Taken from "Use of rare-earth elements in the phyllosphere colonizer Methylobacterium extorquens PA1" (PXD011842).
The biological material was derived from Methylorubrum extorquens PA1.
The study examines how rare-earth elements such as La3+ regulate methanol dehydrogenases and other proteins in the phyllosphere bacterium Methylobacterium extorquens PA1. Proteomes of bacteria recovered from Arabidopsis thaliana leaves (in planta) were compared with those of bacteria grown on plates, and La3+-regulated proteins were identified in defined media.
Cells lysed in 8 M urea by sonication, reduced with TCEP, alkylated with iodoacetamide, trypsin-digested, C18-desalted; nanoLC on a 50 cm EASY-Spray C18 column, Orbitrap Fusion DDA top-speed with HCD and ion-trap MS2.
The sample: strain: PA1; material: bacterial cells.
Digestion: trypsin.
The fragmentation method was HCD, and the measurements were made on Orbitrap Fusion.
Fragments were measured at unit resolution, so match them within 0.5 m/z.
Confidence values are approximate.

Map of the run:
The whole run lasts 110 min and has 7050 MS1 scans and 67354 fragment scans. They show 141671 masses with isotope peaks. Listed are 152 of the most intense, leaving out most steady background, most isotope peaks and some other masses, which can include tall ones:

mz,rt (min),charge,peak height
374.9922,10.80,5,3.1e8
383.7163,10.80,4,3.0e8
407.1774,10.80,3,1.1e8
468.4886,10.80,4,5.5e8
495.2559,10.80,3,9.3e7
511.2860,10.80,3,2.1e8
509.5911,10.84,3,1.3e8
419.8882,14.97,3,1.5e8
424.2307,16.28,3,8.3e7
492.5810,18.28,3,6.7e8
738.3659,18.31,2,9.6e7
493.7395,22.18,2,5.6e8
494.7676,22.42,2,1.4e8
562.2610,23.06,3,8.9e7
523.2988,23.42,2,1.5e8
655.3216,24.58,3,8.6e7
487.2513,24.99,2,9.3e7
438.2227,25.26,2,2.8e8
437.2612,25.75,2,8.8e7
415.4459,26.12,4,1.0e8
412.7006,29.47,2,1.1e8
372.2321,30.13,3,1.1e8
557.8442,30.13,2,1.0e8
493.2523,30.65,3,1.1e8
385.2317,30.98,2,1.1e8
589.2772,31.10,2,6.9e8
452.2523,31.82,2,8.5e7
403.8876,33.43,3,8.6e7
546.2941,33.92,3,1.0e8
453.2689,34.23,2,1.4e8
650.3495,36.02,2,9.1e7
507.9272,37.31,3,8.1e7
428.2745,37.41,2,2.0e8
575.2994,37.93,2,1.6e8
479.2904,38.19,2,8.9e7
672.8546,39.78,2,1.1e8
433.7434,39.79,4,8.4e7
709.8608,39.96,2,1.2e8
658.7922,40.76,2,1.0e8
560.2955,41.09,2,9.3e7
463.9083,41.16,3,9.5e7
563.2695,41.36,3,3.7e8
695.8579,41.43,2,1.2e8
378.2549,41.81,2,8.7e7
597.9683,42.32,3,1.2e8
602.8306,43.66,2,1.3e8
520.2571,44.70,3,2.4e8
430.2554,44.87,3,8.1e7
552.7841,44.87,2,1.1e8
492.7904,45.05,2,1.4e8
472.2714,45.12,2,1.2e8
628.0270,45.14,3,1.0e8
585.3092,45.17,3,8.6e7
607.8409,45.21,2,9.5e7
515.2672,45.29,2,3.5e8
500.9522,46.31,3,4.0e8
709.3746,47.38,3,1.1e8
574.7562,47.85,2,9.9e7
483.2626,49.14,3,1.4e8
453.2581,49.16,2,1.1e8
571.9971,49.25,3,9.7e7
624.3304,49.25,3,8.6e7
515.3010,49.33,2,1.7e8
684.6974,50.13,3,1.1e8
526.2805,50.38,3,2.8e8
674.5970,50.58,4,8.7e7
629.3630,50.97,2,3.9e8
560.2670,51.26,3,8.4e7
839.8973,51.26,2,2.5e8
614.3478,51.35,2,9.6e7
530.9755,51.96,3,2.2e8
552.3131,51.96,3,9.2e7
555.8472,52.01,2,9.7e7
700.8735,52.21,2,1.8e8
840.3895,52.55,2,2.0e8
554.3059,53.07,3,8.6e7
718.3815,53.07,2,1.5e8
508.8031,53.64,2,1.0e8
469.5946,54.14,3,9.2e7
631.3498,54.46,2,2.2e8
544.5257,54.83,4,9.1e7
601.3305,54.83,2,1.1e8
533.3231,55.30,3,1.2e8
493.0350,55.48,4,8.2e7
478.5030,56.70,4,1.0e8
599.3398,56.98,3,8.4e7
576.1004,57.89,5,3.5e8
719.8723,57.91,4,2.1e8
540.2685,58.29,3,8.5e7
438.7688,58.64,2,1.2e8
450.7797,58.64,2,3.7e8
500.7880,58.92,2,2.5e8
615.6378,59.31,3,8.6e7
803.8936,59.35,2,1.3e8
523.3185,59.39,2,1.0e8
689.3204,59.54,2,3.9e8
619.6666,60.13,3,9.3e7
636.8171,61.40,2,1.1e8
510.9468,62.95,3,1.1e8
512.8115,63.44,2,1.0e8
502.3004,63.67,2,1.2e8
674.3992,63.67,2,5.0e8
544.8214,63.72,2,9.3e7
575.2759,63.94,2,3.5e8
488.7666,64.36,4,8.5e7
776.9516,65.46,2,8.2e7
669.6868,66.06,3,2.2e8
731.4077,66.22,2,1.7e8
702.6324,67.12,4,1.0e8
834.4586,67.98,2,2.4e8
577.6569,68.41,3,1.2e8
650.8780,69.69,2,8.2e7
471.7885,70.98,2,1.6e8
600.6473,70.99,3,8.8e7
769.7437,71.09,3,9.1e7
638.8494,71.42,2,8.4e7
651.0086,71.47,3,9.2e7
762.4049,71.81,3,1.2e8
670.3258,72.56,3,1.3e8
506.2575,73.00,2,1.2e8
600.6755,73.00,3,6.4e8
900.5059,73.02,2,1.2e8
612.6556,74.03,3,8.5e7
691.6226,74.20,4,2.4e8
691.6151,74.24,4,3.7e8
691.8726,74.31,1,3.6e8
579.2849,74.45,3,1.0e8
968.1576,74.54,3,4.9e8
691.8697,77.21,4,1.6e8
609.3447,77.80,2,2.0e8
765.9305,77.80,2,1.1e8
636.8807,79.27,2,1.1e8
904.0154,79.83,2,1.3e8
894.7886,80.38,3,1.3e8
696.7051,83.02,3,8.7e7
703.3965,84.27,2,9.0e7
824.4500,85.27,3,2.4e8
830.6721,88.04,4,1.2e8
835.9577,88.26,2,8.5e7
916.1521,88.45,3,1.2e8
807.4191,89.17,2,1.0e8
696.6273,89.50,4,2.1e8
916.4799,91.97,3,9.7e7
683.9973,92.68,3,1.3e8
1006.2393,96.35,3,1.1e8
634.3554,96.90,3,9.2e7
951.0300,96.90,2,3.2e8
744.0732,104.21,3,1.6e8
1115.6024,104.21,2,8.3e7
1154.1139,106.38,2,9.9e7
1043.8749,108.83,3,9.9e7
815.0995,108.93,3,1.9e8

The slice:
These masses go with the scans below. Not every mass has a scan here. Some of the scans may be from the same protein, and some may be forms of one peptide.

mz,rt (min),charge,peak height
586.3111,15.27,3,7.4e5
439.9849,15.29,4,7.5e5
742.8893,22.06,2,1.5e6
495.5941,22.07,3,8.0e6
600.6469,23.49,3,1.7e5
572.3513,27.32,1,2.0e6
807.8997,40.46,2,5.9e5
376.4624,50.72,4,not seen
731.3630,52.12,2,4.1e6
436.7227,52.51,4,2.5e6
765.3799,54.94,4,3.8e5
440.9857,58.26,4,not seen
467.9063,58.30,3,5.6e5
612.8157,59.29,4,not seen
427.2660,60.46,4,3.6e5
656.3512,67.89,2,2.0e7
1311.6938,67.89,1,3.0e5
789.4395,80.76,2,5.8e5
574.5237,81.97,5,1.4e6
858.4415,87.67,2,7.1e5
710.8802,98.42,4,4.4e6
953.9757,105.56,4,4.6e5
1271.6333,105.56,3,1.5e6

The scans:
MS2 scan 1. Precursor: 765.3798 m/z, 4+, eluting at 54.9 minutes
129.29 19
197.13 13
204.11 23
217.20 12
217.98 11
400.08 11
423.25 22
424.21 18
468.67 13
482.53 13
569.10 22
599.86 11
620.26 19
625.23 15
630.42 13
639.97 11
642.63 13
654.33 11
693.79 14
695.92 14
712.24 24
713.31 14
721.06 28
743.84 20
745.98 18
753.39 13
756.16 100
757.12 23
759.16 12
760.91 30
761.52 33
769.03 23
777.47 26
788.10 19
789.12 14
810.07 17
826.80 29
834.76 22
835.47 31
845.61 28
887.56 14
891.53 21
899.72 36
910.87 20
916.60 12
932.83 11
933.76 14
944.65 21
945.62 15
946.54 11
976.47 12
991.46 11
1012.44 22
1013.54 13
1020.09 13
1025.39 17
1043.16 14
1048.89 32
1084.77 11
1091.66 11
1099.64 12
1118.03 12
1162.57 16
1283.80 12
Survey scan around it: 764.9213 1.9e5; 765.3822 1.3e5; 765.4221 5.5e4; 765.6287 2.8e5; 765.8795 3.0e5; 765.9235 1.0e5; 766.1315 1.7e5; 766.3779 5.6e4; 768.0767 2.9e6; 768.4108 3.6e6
Match: RVGALEEAHGGSLYIDEVADMPKETQSR - 99%
What each peak is:
620.26 → y5
845.61 → y7
976.47 → y8
1091.66 → y9
1162.57 → y10
810.07 → y14++
891.53 → y15++
991.46 → y17++
1020.09 → y18++
1048.89 → y19++
482.53 → b9++
721.06 → b14++
777.47 → b15++
899.72 → b17++
760.91 → prec-H2O++++

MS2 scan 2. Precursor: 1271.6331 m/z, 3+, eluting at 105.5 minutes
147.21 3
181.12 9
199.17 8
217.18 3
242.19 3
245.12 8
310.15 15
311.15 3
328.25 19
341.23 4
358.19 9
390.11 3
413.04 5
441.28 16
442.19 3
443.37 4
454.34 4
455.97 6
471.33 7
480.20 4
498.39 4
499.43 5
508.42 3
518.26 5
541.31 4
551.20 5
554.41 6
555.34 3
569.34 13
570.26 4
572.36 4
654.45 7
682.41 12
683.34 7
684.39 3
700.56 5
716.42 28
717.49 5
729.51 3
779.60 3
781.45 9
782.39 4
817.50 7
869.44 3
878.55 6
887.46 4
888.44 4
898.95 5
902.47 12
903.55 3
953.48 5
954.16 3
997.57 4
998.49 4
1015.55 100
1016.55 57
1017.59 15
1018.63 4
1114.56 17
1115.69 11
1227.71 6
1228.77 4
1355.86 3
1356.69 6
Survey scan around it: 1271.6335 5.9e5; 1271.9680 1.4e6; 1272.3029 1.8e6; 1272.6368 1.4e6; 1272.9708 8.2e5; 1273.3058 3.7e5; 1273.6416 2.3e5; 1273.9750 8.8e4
Match: LMILTQSDPDQDVTSEMLPTEIGALVPTTPTGAGGEK - 98%
What each peak is:
147.21 → y1
518.26 → y6
310.15 → y7++
716.42 → y8
817.50 → y9
1015.55 → y11
508.42 → y11++
1227.71 → y13
1355.86 → y15
245.12 → b2
358.19 → b3
471.33 → b4
572.36 → b5
700.56 → b6
902.47 → b8
997.57 → y11-H2O
554.41 → b5-H2O
682.41 → b6-H2O
217.18 → a2
1114.56 → y12 or b10
717.49 → y8 isotope
903.55 → b8 isotope
1016.55 → y11 isotope

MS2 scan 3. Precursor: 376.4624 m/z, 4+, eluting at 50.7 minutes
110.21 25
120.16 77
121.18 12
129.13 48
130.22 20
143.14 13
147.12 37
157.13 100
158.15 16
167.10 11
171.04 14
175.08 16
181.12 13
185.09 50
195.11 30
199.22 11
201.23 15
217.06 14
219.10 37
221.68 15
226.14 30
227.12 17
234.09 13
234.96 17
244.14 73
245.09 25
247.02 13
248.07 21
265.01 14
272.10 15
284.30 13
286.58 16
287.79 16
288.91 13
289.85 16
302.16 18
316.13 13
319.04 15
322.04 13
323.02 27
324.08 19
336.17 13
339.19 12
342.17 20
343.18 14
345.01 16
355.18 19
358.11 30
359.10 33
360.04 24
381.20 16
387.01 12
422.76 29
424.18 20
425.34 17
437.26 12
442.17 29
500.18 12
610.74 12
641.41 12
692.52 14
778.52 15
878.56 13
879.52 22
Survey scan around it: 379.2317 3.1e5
Match: ALVFGHWLHPTPK - 99%
What each peak is:
147.12 → y1
244.14 → y2
345.01 → y3
442.17 → y4
692.52 → y6
878.56 → y7
185.09 → b2
284.30 → b3
129.13 → y1-H2O
226.14 → y2-H2O
167.10 → b2-H2O
157.13 → a2
110.21 → imm H
120.16 → imm F

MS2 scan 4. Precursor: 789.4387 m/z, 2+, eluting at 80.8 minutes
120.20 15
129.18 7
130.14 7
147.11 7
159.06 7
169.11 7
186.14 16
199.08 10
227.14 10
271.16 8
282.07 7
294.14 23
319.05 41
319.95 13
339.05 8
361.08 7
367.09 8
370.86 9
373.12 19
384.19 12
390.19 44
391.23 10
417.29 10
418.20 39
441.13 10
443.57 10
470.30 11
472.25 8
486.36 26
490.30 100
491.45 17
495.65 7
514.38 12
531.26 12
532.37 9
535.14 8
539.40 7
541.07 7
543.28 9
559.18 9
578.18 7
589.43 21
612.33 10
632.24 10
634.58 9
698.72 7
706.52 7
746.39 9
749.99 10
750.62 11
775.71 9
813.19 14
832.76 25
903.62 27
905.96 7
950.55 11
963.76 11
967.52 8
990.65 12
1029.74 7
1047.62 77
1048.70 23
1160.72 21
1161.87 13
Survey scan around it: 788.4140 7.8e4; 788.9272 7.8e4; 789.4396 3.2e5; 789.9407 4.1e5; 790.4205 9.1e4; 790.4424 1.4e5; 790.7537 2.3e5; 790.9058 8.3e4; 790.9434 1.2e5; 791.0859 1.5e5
Match: FGNVLGSAGSVVPVFK - 99%
What each peak is:
147.11 → y1
294.14 → y2
490.30 → y4
589.43 → y5
775.71 → y7
832.76 → y8
903.62 → y9
990.65 → y10
1047.62 → y11
1160.72 → y12
319.05 → b3
418.20 → b4
531.26 → b5
746.39 → b8
129.18 → y1-H2O
130.14 → y1-NH3
472.25 → y4-H2O
1029.74 → y11-H2O
514.38 → b5-NH3
390.19 → a4
491.45 → y4 isotope
1048.70 → y11 isotope
1161.87 → y12 isotope

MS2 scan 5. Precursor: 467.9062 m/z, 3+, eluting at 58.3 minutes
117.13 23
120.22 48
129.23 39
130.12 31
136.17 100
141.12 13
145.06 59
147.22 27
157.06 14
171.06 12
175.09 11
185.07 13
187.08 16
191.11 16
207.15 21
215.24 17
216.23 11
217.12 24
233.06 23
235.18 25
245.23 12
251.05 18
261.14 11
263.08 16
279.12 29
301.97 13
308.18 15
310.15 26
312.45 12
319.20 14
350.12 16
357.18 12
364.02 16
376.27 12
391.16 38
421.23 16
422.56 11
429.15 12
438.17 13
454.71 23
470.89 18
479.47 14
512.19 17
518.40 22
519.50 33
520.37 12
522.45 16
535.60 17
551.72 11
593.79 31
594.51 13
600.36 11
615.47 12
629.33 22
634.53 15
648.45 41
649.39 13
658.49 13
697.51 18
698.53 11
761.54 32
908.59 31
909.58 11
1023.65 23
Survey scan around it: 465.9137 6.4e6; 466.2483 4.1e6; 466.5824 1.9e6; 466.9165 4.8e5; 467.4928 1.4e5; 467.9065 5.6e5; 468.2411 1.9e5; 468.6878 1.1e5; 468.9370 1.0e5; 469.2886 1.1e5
Match: SGAYDFIEKPFK - 99%
What each peak is:
147.22 → y1
391.16 → y3
519.50 → y4
648.45 → y5
761.54 → y6
908.59 → y7
1023.65 → y8
593.79 → y9++
629.33 → y10++
145.06 → b2
129.23 → y1-H2O
117.13 → a2
120.22 → imm F
136.17 → imm Y
520.37 → y4 isotope
649.39 → y5 isotope
909.58 → y7 isotope

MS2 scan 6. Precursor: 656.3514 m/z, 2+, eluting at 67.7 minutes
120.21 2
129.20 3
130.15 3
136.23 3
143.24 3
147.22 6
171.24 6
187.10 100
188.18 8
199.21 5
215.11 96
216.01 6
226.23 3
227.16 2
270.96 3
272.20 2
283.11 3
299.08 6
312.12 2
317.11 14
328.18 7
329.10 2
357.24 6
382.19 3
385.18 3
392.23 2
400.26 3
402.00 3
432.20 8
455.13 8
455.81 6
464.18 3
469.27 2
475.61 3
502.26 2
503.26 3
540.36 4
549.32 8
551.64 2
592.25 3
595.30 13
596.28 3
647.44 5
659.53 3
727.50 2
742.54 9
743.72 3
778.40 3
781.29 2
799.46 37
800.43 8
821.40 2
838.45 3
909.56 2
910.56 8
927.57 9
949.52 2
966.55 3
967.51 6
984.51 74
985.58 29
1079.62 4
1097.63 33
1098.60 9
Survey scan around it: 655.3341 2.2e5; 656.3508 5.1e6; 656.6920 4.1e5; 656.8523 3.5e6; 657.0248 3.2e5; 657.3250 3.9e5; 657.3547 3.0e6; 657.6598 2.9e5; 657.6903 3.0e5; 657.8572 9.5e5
Match: TLIGQGFYDGLK - 99%
What each peak is:
147.22 → y1
317.11 → y3
432.20 → y4
595.30 → y5
742.54 → y6
799.46 → y7
400.26 → y7++
927.57 → y8
984.51 → y9
1097.63 → y10
549.32 → y10++
215.11 → b2
328.18 → b3
385.18 → b4
129.20 → y1-H2O
130.15 → y1-NH3
909.56 → y8-H2O
910.56 → y8-NH3
966.55 → y9-H2O
1079.62 → y10-H2O
187.10 → a2
357.24 → a4
120.21 → imm F
136.23 → imm Y
596.28 → y5 isotope
743.72 → y6 isotope
800.43 → y7 isotope
985.58 → y9 isotope
1098.60 → y10 isotope

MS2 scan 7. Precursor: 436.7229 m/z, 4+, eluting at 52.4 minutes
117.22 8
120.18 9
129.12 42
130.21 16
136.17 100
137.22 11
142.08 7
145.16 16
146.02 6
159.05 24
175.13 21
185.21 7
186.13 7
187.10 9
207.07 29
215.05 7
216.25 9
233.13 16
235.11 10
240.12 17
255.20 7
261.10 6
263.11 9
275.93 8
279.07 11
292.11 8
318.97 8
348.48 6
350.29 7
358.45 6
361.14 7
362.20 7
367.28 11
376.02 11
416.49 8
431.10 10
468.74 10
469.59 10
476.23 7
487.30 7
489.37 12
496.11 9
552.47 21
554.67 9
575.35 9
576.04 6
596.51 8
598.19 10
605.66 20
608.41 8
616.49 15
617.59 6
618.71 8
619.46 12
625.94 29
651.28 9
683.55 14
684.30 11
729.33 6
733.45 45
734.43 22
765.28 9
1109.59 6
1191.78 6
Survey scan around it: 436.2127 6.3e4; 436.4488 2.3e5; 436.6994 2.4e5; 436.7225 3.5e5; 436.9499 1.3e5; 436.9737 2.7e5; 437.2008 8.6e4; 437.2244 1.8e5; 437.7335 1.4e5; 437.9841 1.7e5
Against scan 5, the neutral mass is about 342.17 Da heavier. Shared peaks include that scan's b2. Moved by the same mass, divided by the ion's charge: scan 5's y1 to 489.37 (y4 here), y3 to 733.45 (y6 here), y9++ to 765.28 (y12++ here).
Match: SGAYDFIEKPFKADR - 99%
What each peak is:
175.13 → y1
489.37 → y4
318.97 → y5++
733.45 → y6
367.28 → y6++
496.11 → y8++
552.47 → y9++
625.94 → y10++
765.28 → y12++
145.16 → b2
216.25 → b3
554.67 → b10++
476.23 → b5-H2O
117.22 → a2
619.46 → b11-H2O++ or y5-NH3
683.55 → y11++ or b12-H2O++
120.18 → imm F
136.17 → imm Y
734.43 → y6 isotope

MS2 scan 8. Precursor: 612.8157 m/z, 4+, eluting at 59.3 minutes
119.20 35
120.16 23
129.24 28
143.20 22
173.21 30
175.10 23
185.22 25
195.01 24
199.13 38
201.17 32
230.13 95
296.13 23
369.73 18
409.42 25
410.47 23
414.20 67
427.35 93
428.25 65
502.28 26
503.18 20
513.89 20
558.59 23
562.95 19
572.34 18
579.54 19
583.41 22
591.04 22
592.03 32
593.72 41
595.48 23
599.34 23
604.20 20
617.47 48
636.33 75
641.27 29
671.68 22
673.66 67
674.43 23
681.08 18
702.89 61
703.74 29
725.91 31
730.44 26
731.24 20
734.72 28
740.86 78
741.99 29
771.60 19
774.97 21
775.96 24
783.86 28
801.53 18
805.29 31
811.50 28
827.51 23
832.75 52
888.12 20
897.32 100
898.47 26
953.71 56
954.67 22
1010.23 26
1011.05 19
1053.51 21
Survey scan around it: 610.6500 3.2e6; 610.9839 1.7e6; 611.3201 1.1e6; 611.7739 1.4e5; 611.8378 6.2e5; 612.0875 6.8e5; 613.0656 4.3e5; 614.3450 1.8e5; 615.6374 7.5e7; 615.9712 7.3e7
Match: TQLSLIEDSDRPEHPLDVVER - 99%
What each peak is:
175.10 → y1
502.28 → y4
617.47 → y5
730.44 → y6
827.51 → y7
414.20 → y7++
774.97 → y13++
832.75 → y14++
897.32 → y15++
953.71 → y16++
636.33 → y16+++
1010.23 → y17++
1053.51 → y18++
702.89 → y18+++
230.13 → b2
811.50 → b14++
599.34 → y5-H2O
673.66 → y11++ or y17+++

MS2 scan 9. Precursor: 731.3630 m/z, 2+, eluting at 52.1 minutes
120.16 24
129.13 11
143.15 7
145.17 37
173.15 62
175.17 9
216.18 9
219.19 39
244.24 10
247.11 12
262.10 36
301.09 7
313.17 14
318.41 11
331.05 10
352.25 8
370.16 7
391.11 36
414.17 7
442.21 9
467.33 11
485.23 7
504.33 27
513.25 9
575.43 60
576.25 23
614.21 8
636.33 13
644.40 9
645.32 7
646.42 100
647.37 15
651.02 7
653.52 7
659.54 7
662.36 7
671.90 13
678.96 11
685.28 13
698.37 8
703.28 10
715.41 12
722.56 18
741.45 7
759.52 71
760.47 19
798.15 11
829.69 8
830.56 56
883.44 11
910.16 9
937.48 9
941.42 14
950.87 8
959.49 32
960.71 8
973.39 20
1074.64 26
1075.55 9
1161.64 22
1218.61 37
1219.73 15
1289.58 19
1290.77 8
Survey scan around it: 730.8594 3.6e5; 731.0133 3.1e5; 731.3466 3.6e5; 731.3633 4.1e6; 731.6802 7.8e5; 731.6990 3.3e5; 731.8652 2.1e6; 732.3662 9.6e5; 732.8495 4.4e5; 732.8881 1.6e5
Match: TAAGSDEALAAIESR - 99%
What each peak is:
175.17 → y1
262.10 → y2
391.11 → y3
504.33 → y4
575.43 → y5
646.42 → y6
759.52 → y7
830.56 → y8
959.49 → y9
1074.64 → y10
1161.64 → y11
1218.61 → y12
1289.58 → y13
173.15 → b2
301.09 → b4
703.28 → b8
741.45 → y7-H2O
671.90 → y14-H2O++
370.16 → b5-H2O
485.23 → b6-H2O
614.21 → b7-H2O
685.28 → b8-H2O
145.17 → a2
216.18 → a3
244.24 → b3 or y2-H2O
722.56 → prec-H2O++
576.25 → y5 isotope
647.37 → y6 isotope
760.47 → y7 isotope
1075.55 → y10 isotope
1219.73 → y12 isotope
1290.77 → y13 isotope

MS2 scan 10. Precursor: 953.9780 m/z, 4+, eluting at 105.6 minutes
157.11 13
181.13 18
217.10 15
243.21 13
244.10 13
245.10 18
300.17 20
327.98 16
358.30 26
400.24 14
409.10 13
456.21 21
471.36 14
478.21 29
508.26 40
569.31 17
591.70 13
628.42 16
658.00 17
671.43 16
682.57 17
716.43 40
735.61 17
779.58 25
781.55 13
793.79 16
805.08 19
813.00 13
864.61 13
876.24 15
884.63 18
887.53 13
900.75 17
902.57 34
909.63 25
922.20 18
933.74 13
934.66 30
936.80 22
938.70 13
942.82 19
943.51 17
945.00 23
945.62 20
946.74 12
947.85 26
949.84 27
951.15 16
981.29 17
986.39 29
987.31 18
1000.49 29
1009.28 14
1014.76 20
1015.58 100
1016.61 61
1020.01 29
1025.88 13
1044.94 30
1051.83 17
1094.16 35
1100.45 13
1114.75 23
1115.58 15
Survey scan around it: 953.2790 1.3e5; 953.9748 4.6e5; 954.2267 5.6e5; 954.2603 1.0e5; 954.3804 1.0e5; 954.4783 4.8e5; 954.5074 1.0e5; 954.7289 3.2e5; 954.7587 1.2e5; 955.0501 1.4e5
Same neutral mass as scan 2, in a different charge state and at about the same time. Recurring here: scan 2's b3, b4, b8, y8, y11 and y11++.
Match: LMILTQSDPDQDVTSEMLPTEIGALVPTTPTGAGGEK - 60%
What each peak is:
716.43 → y8
1015.58 → y11
508.26 → y11++
1114.75 → y12
358.30 → b3
471.36 → b4
902.57 → b8
949.84 → prec-H2O++++
1016.61 → y11 isotope
1115.58 → y12 isotope

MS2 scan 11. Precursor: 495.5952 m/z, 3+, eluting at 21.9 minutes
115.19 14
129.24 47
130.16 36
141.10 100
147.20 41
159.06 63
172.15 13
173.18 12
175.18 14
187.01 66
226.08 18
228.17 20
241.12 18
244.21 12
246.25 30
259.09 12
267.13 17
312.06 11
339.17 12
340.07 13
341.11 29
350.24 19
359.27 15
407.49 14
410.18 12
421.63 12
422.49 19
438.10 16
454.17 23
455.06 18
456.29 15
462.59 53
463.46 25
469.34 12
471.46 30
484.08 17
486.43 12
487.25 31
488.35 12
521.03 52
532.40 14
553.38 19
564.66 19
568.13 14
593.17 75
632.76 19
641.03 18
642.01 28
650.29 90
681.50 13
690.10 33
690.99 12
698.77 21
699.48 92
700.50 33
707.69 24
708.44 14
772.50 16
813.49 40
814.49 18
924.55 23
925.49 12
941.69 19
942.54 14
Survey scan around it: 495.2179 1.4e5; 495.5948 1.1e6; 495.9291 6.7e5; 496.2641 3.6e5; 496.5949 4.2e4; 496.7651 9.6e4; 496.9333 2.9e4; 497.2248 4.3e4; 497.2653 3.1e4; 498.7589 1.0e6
Match: ADNGSVQNPDKIVK - 99%
What each peak is:
147.20 → y1
246.25 → y2
359.27 → y3
487.25 → y4
244.21 → y4++
699.48 → y6
813.49 → y7
407.49 → y7++
941.69 → y8
471.46 → y8++
521.03 → y9++
564.66 → y10++
593.17 → y11++
650.29 → y12++
707.69 → y13++
187.01 → b2
129.24 → y1-H2O
228.17 → y2-H2O
469.34 → y4-H2O
681.50 → y6-H2O
340.07 → b4-H2O
159.06 → a2
488.35 → y4 isotope
700.50 → y6 isotope
814.49 → y7 isotope
942.54 → y8 isotope

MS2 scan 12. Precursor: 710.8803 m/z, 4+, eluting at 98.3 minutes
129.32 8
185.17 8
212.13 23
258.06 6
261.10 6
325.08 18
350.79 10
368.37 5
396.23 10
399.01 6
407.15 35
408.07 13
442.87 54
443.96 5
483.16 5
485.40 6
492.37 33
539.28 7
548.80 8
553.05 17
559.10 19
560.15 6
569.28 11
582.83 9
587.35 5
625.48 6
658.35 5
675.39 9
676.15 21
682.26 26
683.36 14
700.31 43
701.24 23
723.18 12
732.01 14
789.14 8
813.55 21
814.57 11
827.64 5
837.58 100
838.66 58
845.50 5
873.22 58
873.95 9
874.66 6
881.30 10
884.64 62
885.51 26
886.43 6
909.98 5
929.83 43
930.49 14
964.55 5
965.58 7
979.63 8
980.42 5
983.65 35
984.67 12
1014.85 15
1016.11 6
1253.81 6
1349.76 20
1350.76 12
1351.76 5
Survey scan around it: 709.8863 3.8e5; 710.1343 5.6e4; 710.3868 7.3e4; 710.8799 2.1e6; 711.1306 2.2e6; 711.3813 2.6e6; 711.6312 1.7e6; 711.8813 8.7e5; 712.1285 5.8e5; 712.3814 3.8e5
Match: ADRPELMPLDEHLAALLNPALNRNR as its M+1 isotope - 50% or VEGLNGGADDYILKPMPLDELVARVR - 10%
What each peak is under the best match:
559.10 → y4
965.58 → y17++
569.28 → b5
682.26 → b6
813.55 → b7
407.15 → b7++
325.08 → b3-H2O
560.15 → y4 isotope
683.36 → b6 isotope
814.57 → b7 isotope

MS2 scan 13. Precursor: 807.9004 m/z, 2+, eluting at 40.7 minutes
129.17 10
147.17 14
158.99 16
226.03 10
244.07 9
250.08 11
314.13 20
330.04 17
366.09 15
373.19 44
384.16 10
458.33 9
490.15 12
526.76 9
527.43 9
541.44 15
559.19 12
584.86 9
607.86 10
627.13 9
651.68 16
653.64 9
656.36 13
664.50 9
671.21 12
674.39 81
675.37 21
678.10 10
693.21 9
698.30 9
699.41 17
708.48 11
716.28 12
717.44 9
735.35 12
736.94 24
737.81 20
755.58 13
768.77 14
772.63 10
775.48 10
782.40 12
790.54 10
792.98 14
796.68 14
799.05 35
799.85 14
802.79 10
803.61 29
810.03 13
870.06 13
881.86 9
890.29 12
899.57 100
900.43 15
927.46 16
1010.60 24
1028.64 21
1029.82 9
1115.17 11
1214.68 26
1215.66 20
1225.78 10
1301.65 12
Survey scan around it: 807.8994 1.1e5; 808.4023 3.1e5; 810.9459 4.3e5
Match: no reliable match

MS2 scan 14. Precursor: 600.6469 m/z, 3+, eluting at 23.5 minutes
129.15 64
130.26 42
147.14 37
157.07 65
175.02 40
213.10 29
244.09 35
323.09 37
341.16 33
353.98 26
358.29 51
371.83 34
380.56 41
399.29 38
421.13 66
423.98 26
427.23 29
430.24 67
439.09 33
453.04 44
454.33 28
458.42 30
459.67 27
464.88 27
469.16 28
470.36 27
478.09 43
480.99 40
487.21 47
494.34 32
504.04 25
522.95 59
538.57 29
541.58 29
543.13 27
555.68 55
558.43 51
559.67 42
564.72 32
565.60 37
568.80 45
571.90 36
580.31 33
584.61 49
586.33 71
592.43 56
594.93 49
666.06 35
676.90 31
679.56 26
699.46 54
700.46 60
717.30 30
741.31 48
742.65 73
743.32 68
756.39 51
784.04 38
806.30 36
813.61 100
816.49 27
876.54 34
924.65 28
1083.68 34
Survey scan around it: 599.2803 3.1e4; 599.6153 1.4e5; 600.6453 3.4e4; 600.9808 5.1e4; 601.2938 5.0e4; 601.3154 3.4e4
Match: [Carbamyl]-GSKADNGSVQNPDKIVK - 50% or GSK[Carbamyl]ADNGSVQNPDKIVK - 5%
What each peak is under the best match:
147.14 → y1
487.21 → y4
699.46 → y6
813.61 → y7
564.72 → y10++
743.32 → y14++
538.57 → y15+++
380.56 → b8++
430.24 → b9++
494.34 → b10++
129.15 → y1-H2O
594.93 → prec-H2O+++

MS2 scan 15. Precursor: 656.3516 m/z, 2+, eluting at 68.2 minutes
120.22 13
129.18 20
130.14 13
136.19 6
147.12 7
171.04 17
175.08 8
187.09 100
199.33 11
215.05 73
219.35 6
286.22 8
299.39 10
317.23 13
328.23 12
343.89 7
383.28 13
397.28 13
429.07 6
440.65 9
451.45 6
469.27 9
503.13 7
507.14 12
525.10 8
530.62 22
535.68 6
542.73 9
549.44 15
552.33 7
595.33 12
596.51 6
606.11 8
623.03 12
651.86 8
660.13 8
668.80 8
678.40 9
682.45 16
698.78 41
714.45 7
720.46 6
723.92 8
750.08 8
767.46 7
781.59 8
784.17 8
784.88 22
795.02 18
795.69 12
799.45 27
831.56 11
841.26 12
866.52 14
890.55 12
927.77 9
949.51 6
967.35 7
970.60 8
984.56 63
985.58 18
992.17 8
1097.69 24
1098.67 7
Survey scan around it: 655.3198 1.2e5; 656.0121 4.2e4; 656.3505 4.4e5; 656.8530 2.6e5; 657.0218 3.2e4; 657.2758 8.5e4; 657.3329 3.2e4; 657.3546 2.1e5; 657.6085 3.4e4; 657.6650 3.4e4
The same precursor as scan 6 and at about the same time. Shared peaks include scan 6's b3, y1, y3, y5, y7, y9, y10 and y10++.
Match: TLIGQGFYDGLK - 99%
What each peak is:
147.12 → y1
317.23 → y3
595.33 → y5
799.45 → y7
984.56 → y9
1097.69 → y10
549.44 → y10++
215.05 → b2
328.23 → b3
129.18 → y1-H2O
552.33 → b6-H2O
187.09 → a2
120.22 → imm F
136.19 → imm Y
985.58 → y9 isotope
1098.67 → y10 isotope

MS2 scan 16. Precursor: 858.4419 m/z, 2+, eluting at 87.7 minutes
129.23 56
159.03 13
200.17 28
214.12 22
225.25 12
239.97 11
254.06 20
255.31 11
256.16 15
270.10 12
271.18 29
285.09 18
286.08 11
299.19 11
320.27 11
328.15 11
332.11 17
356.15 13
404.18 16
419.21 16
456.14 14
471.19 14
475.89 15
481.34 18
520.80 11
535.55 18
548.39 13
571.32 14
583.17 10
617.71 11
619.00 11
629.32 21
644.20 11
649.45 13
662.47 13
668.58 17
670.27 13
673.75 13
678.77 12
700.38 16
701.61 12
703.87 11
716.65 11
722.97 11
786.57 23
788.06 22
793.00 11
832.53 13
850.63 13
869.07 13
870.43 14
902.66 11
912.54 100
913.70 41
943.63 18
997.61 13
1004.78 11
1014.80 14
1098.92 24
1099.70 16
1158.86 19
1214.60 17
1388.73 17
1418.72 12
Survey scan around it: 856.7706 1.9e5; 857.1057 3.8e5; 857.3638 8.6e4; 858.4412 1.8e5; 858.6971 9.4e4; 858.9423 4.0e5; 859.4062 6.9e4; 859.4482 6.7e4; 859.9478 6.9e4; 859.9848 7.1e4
Match: AAGVGFDWPDAAQVLAK - 99%
What each peak is:
629.32 → y6
700.38 → y7
912.54 → y9
200.17 → b3
299.19 → b4
356.15 → b5
129.23 → y1-H2O
271.18 → a4
328.15 → a5
159.03 → imm W
913.70 → y9 isotope

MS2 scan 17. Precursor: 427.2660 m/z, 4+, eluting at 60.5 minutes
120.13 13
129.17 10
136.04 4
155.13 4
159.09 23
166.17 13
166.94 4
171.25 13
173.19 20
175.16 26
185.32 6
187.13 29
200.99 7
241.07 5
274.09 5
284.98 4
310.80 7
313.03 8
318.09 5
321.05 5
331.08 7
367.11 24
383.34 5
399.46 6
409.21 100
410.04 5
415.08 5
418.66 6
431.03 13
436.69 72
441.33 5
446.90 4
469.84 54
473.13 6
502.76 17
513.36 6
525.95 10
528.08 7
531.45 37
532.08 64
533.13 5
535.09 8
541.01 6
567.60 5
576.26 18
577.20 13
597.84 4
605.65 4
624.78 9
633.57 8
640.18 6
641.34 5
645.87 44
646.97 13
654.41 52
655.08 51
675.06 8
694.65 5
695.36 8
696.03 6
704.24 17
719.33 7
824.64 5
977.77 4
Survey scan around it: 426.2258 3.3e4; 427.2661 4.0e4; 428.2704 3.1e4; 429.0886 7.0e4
Match: LSVVPIRIPSLAERR - 99%
What each peak is:
175.16 → y1
331.08 → y2
166.17 → y2++
531.45 → y4
654.41 → y11++
436.69 → y11+++
704.24 → y12++
469.84 → y12+++
502.76 → y13+++
200.99 → b2
383.34 → b7++
532.08 → b10++
513.36 → y4-H2O
173.19 → a2

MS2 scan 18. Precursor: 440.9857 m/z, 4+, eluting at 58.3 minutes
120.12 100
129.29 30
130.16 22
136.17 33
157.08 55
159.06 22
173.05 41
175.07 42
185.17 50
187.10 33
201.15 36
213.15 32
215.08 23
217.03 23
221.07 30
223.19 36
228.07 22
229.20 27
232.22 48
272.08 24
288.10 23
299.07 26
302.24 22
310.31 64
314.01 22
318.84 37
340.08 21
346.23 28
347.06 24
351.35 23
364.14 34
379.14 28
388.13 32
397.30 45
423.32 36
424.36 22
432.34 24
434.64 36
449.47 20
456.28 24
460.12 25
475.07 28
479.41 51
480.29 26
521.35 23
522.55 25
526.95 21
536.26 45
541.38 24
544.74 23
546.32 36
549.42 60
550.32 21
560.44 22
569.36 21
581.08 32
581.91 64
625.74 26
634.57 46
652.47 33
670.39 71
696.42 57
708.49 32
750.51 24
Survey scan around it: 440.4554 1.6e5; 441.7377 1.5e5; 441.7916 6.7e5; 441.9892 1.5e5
Match: unidentified

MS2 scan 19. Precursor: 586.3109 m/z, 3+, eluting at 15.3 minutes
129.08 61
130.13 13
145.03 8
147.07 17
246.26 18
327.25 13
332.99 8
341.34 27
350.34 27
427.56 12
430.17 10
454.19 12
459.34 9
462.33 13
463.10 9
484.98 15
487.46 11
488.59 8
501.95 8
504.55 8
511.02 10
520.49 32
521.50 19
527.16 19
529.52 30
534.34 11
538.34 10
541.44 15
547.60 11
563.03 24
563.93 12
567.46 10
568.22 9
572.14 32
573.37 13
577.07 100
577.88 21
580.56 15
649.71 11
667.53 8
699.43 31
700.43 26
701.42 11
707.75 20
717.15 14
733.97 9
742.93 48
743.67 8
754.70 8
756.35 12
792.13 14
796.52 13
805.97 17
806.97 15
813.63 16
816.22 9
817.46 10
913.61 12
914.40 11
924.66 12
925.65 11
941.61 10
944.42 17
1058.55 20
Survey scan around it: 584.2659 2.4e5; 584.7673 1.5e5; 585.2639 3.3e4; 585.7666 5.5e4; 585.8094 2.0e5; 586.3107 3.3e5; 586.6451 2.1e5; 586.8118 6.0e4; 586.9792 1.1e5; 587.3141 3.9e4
Against scan 11, this peptide measures about 272.15 Da heavier. Recurring here: that scan's y1, y2, y4, y6, y7, y8 and y13++. Moved by the same mass: that scan's b2 to 459.34 (b5 here).
Match: GSKADNGSVQNPDKIVK - 99%
What each peak is:
147.07 → y1
246.26 → y2
487.46 → y4
699.43 → y6
813.63 → y7
941.61 → y8
707.75 → y13++
742.93 → y14++
145.03 → b2
459.34 → b5
717.15 → b8
816.22 → b9
944.42 → b10
1058.55 → b11
529.52 → b11++
756.35 → b15++
504.55 → b15+++
805.97 → b16++
129.08 → y1-H2O
796.52 → y7-NH3
327.25 → b4-NH3
350.34 → b8-H2O++ or y6++
580.56 → prec-H2O+++

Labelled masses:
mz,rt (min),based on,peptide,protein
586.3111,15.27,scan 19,GSKADNGSVQNPDKIVK,Peptidyl-prolyl cis-trans isomerase (A0A1P8QN12)
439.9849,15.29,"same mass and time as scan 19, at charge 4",GSKADNGSVQNPDKIVK,Peptidyl-prolyl cis-trans isomerase (A0A1P8QN12)
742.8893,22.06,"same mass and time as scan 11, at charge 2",ADNGSVQNPDKIVK,Peptidyl-prolyl cis-trans isomerase (A0A1P8QN12)
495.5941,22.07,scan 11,ADNGSVQNPDKIVK,Peptidyl-prolyl cis-trans isomerase (A0A1P8QN12)
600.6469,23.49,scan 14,[Carbamyl]-GSKADNGSVQNPDKIVK (only a guess),"Peptidyl-prolyl cis-trans isomerase (A0A1P8QN12), if the peptide is right"
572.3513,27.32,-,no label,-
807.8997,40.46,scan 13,no label,-
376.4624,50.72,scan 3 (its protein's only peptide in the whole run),ALVFGHWLHPTPK,IucA/IucC family protein (A0AAX3WDF6) (rests on one peptide)
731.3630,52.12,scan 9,TAAGSDEALAAIESR,"Two component, sigma54 specific, transcriptional regulator, Fis family (B7KRF2)"
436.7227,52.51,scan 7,SGAYDFIEKPFKADR,"Two component, sigma54 specific, transcriptional regulator, Fis family (B7KRF2)"
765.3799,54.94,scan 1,RVGALEEAHGGSLYIDEVADMPKETQSR,"Two component, sigma54 specific, transcriptional regulator, Fis family (B7KRF2)"
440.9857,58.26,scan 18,no label,-
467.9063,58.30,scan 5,SGAYDFIEKPFK,"Two component, sigma54 specific, transcriptional regulator, Fis family (B7KRF2)"
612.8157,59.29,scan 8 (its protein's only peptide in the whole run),TQLSLIEDSDRPEHPLDVVER,YbjN domain-containing protein (A0A1S1P0L9) (rests on one peptide)
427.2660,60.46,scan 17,LSVVPIRIPSLAERR,"Two component, sigma54 specific, transcriptional regulator, Fis family (B7KRF2)"
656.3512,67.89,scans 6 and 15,TLIGQGFYDGLK,Peptidyl-prolyl cis-trans isomerase (A0A1P8QN12)
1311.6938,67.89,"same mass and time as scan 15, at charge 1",TLIGQGFYDGLK,Peptidyl-prolyl cis-trans isomerase (A0A1P8QN12)
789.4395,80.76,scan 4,FGNVLGSAGSVVPVFK,Polysaccharide biosynthesis protein (A0A2N9AT10)
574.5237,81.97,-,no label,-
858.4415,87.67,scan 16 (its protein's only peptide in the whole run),AAGVGFDWPDAAQVLAK,mazG (rests on one peptide)
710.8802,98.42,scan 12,ADRPELMPLDEHLAALLNPALNRNR as its M+1 isotope (only a guess),-
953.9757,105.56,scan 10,LMILTQSDPDQDVTSEMLPTEIGALVPTTPTGAGGEK (uncertain),"Two component, sigma54 specific, transcriptional regulator, Fis family (B7KRF2), if the peptide is right"
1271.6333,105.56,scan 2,LMILTQSDPDQDVTSEMLPTEIGALVPTTPTGAGGEK,"Two component, sigma54 specific, transcriptional regulator, Fis family (B7KRF2)"

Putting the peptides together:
- Scans 1, 2, 5, 7, 9 and 17: 6 peptides of Two component, sigma54 specific, transcriptional regulator, Fis family (Mchl_3050, B7KRF2, Methylorubrum extorquens). These scans cover residues 31-45, 97-111, 223-250, 300-314 and 366-402 of its 456 residues. Scan 10 may belong here too.
- Scans 6, 11, 15 and 19: 3 peptides of Peptidyl-prolyl cis-trans isomerase (KEC54_26210, A0A1P8QN12, Methylorubrum extorquens). These scans cover residues 55-66 and 156-172 of its 180 residues. Scan 14 may belong here too.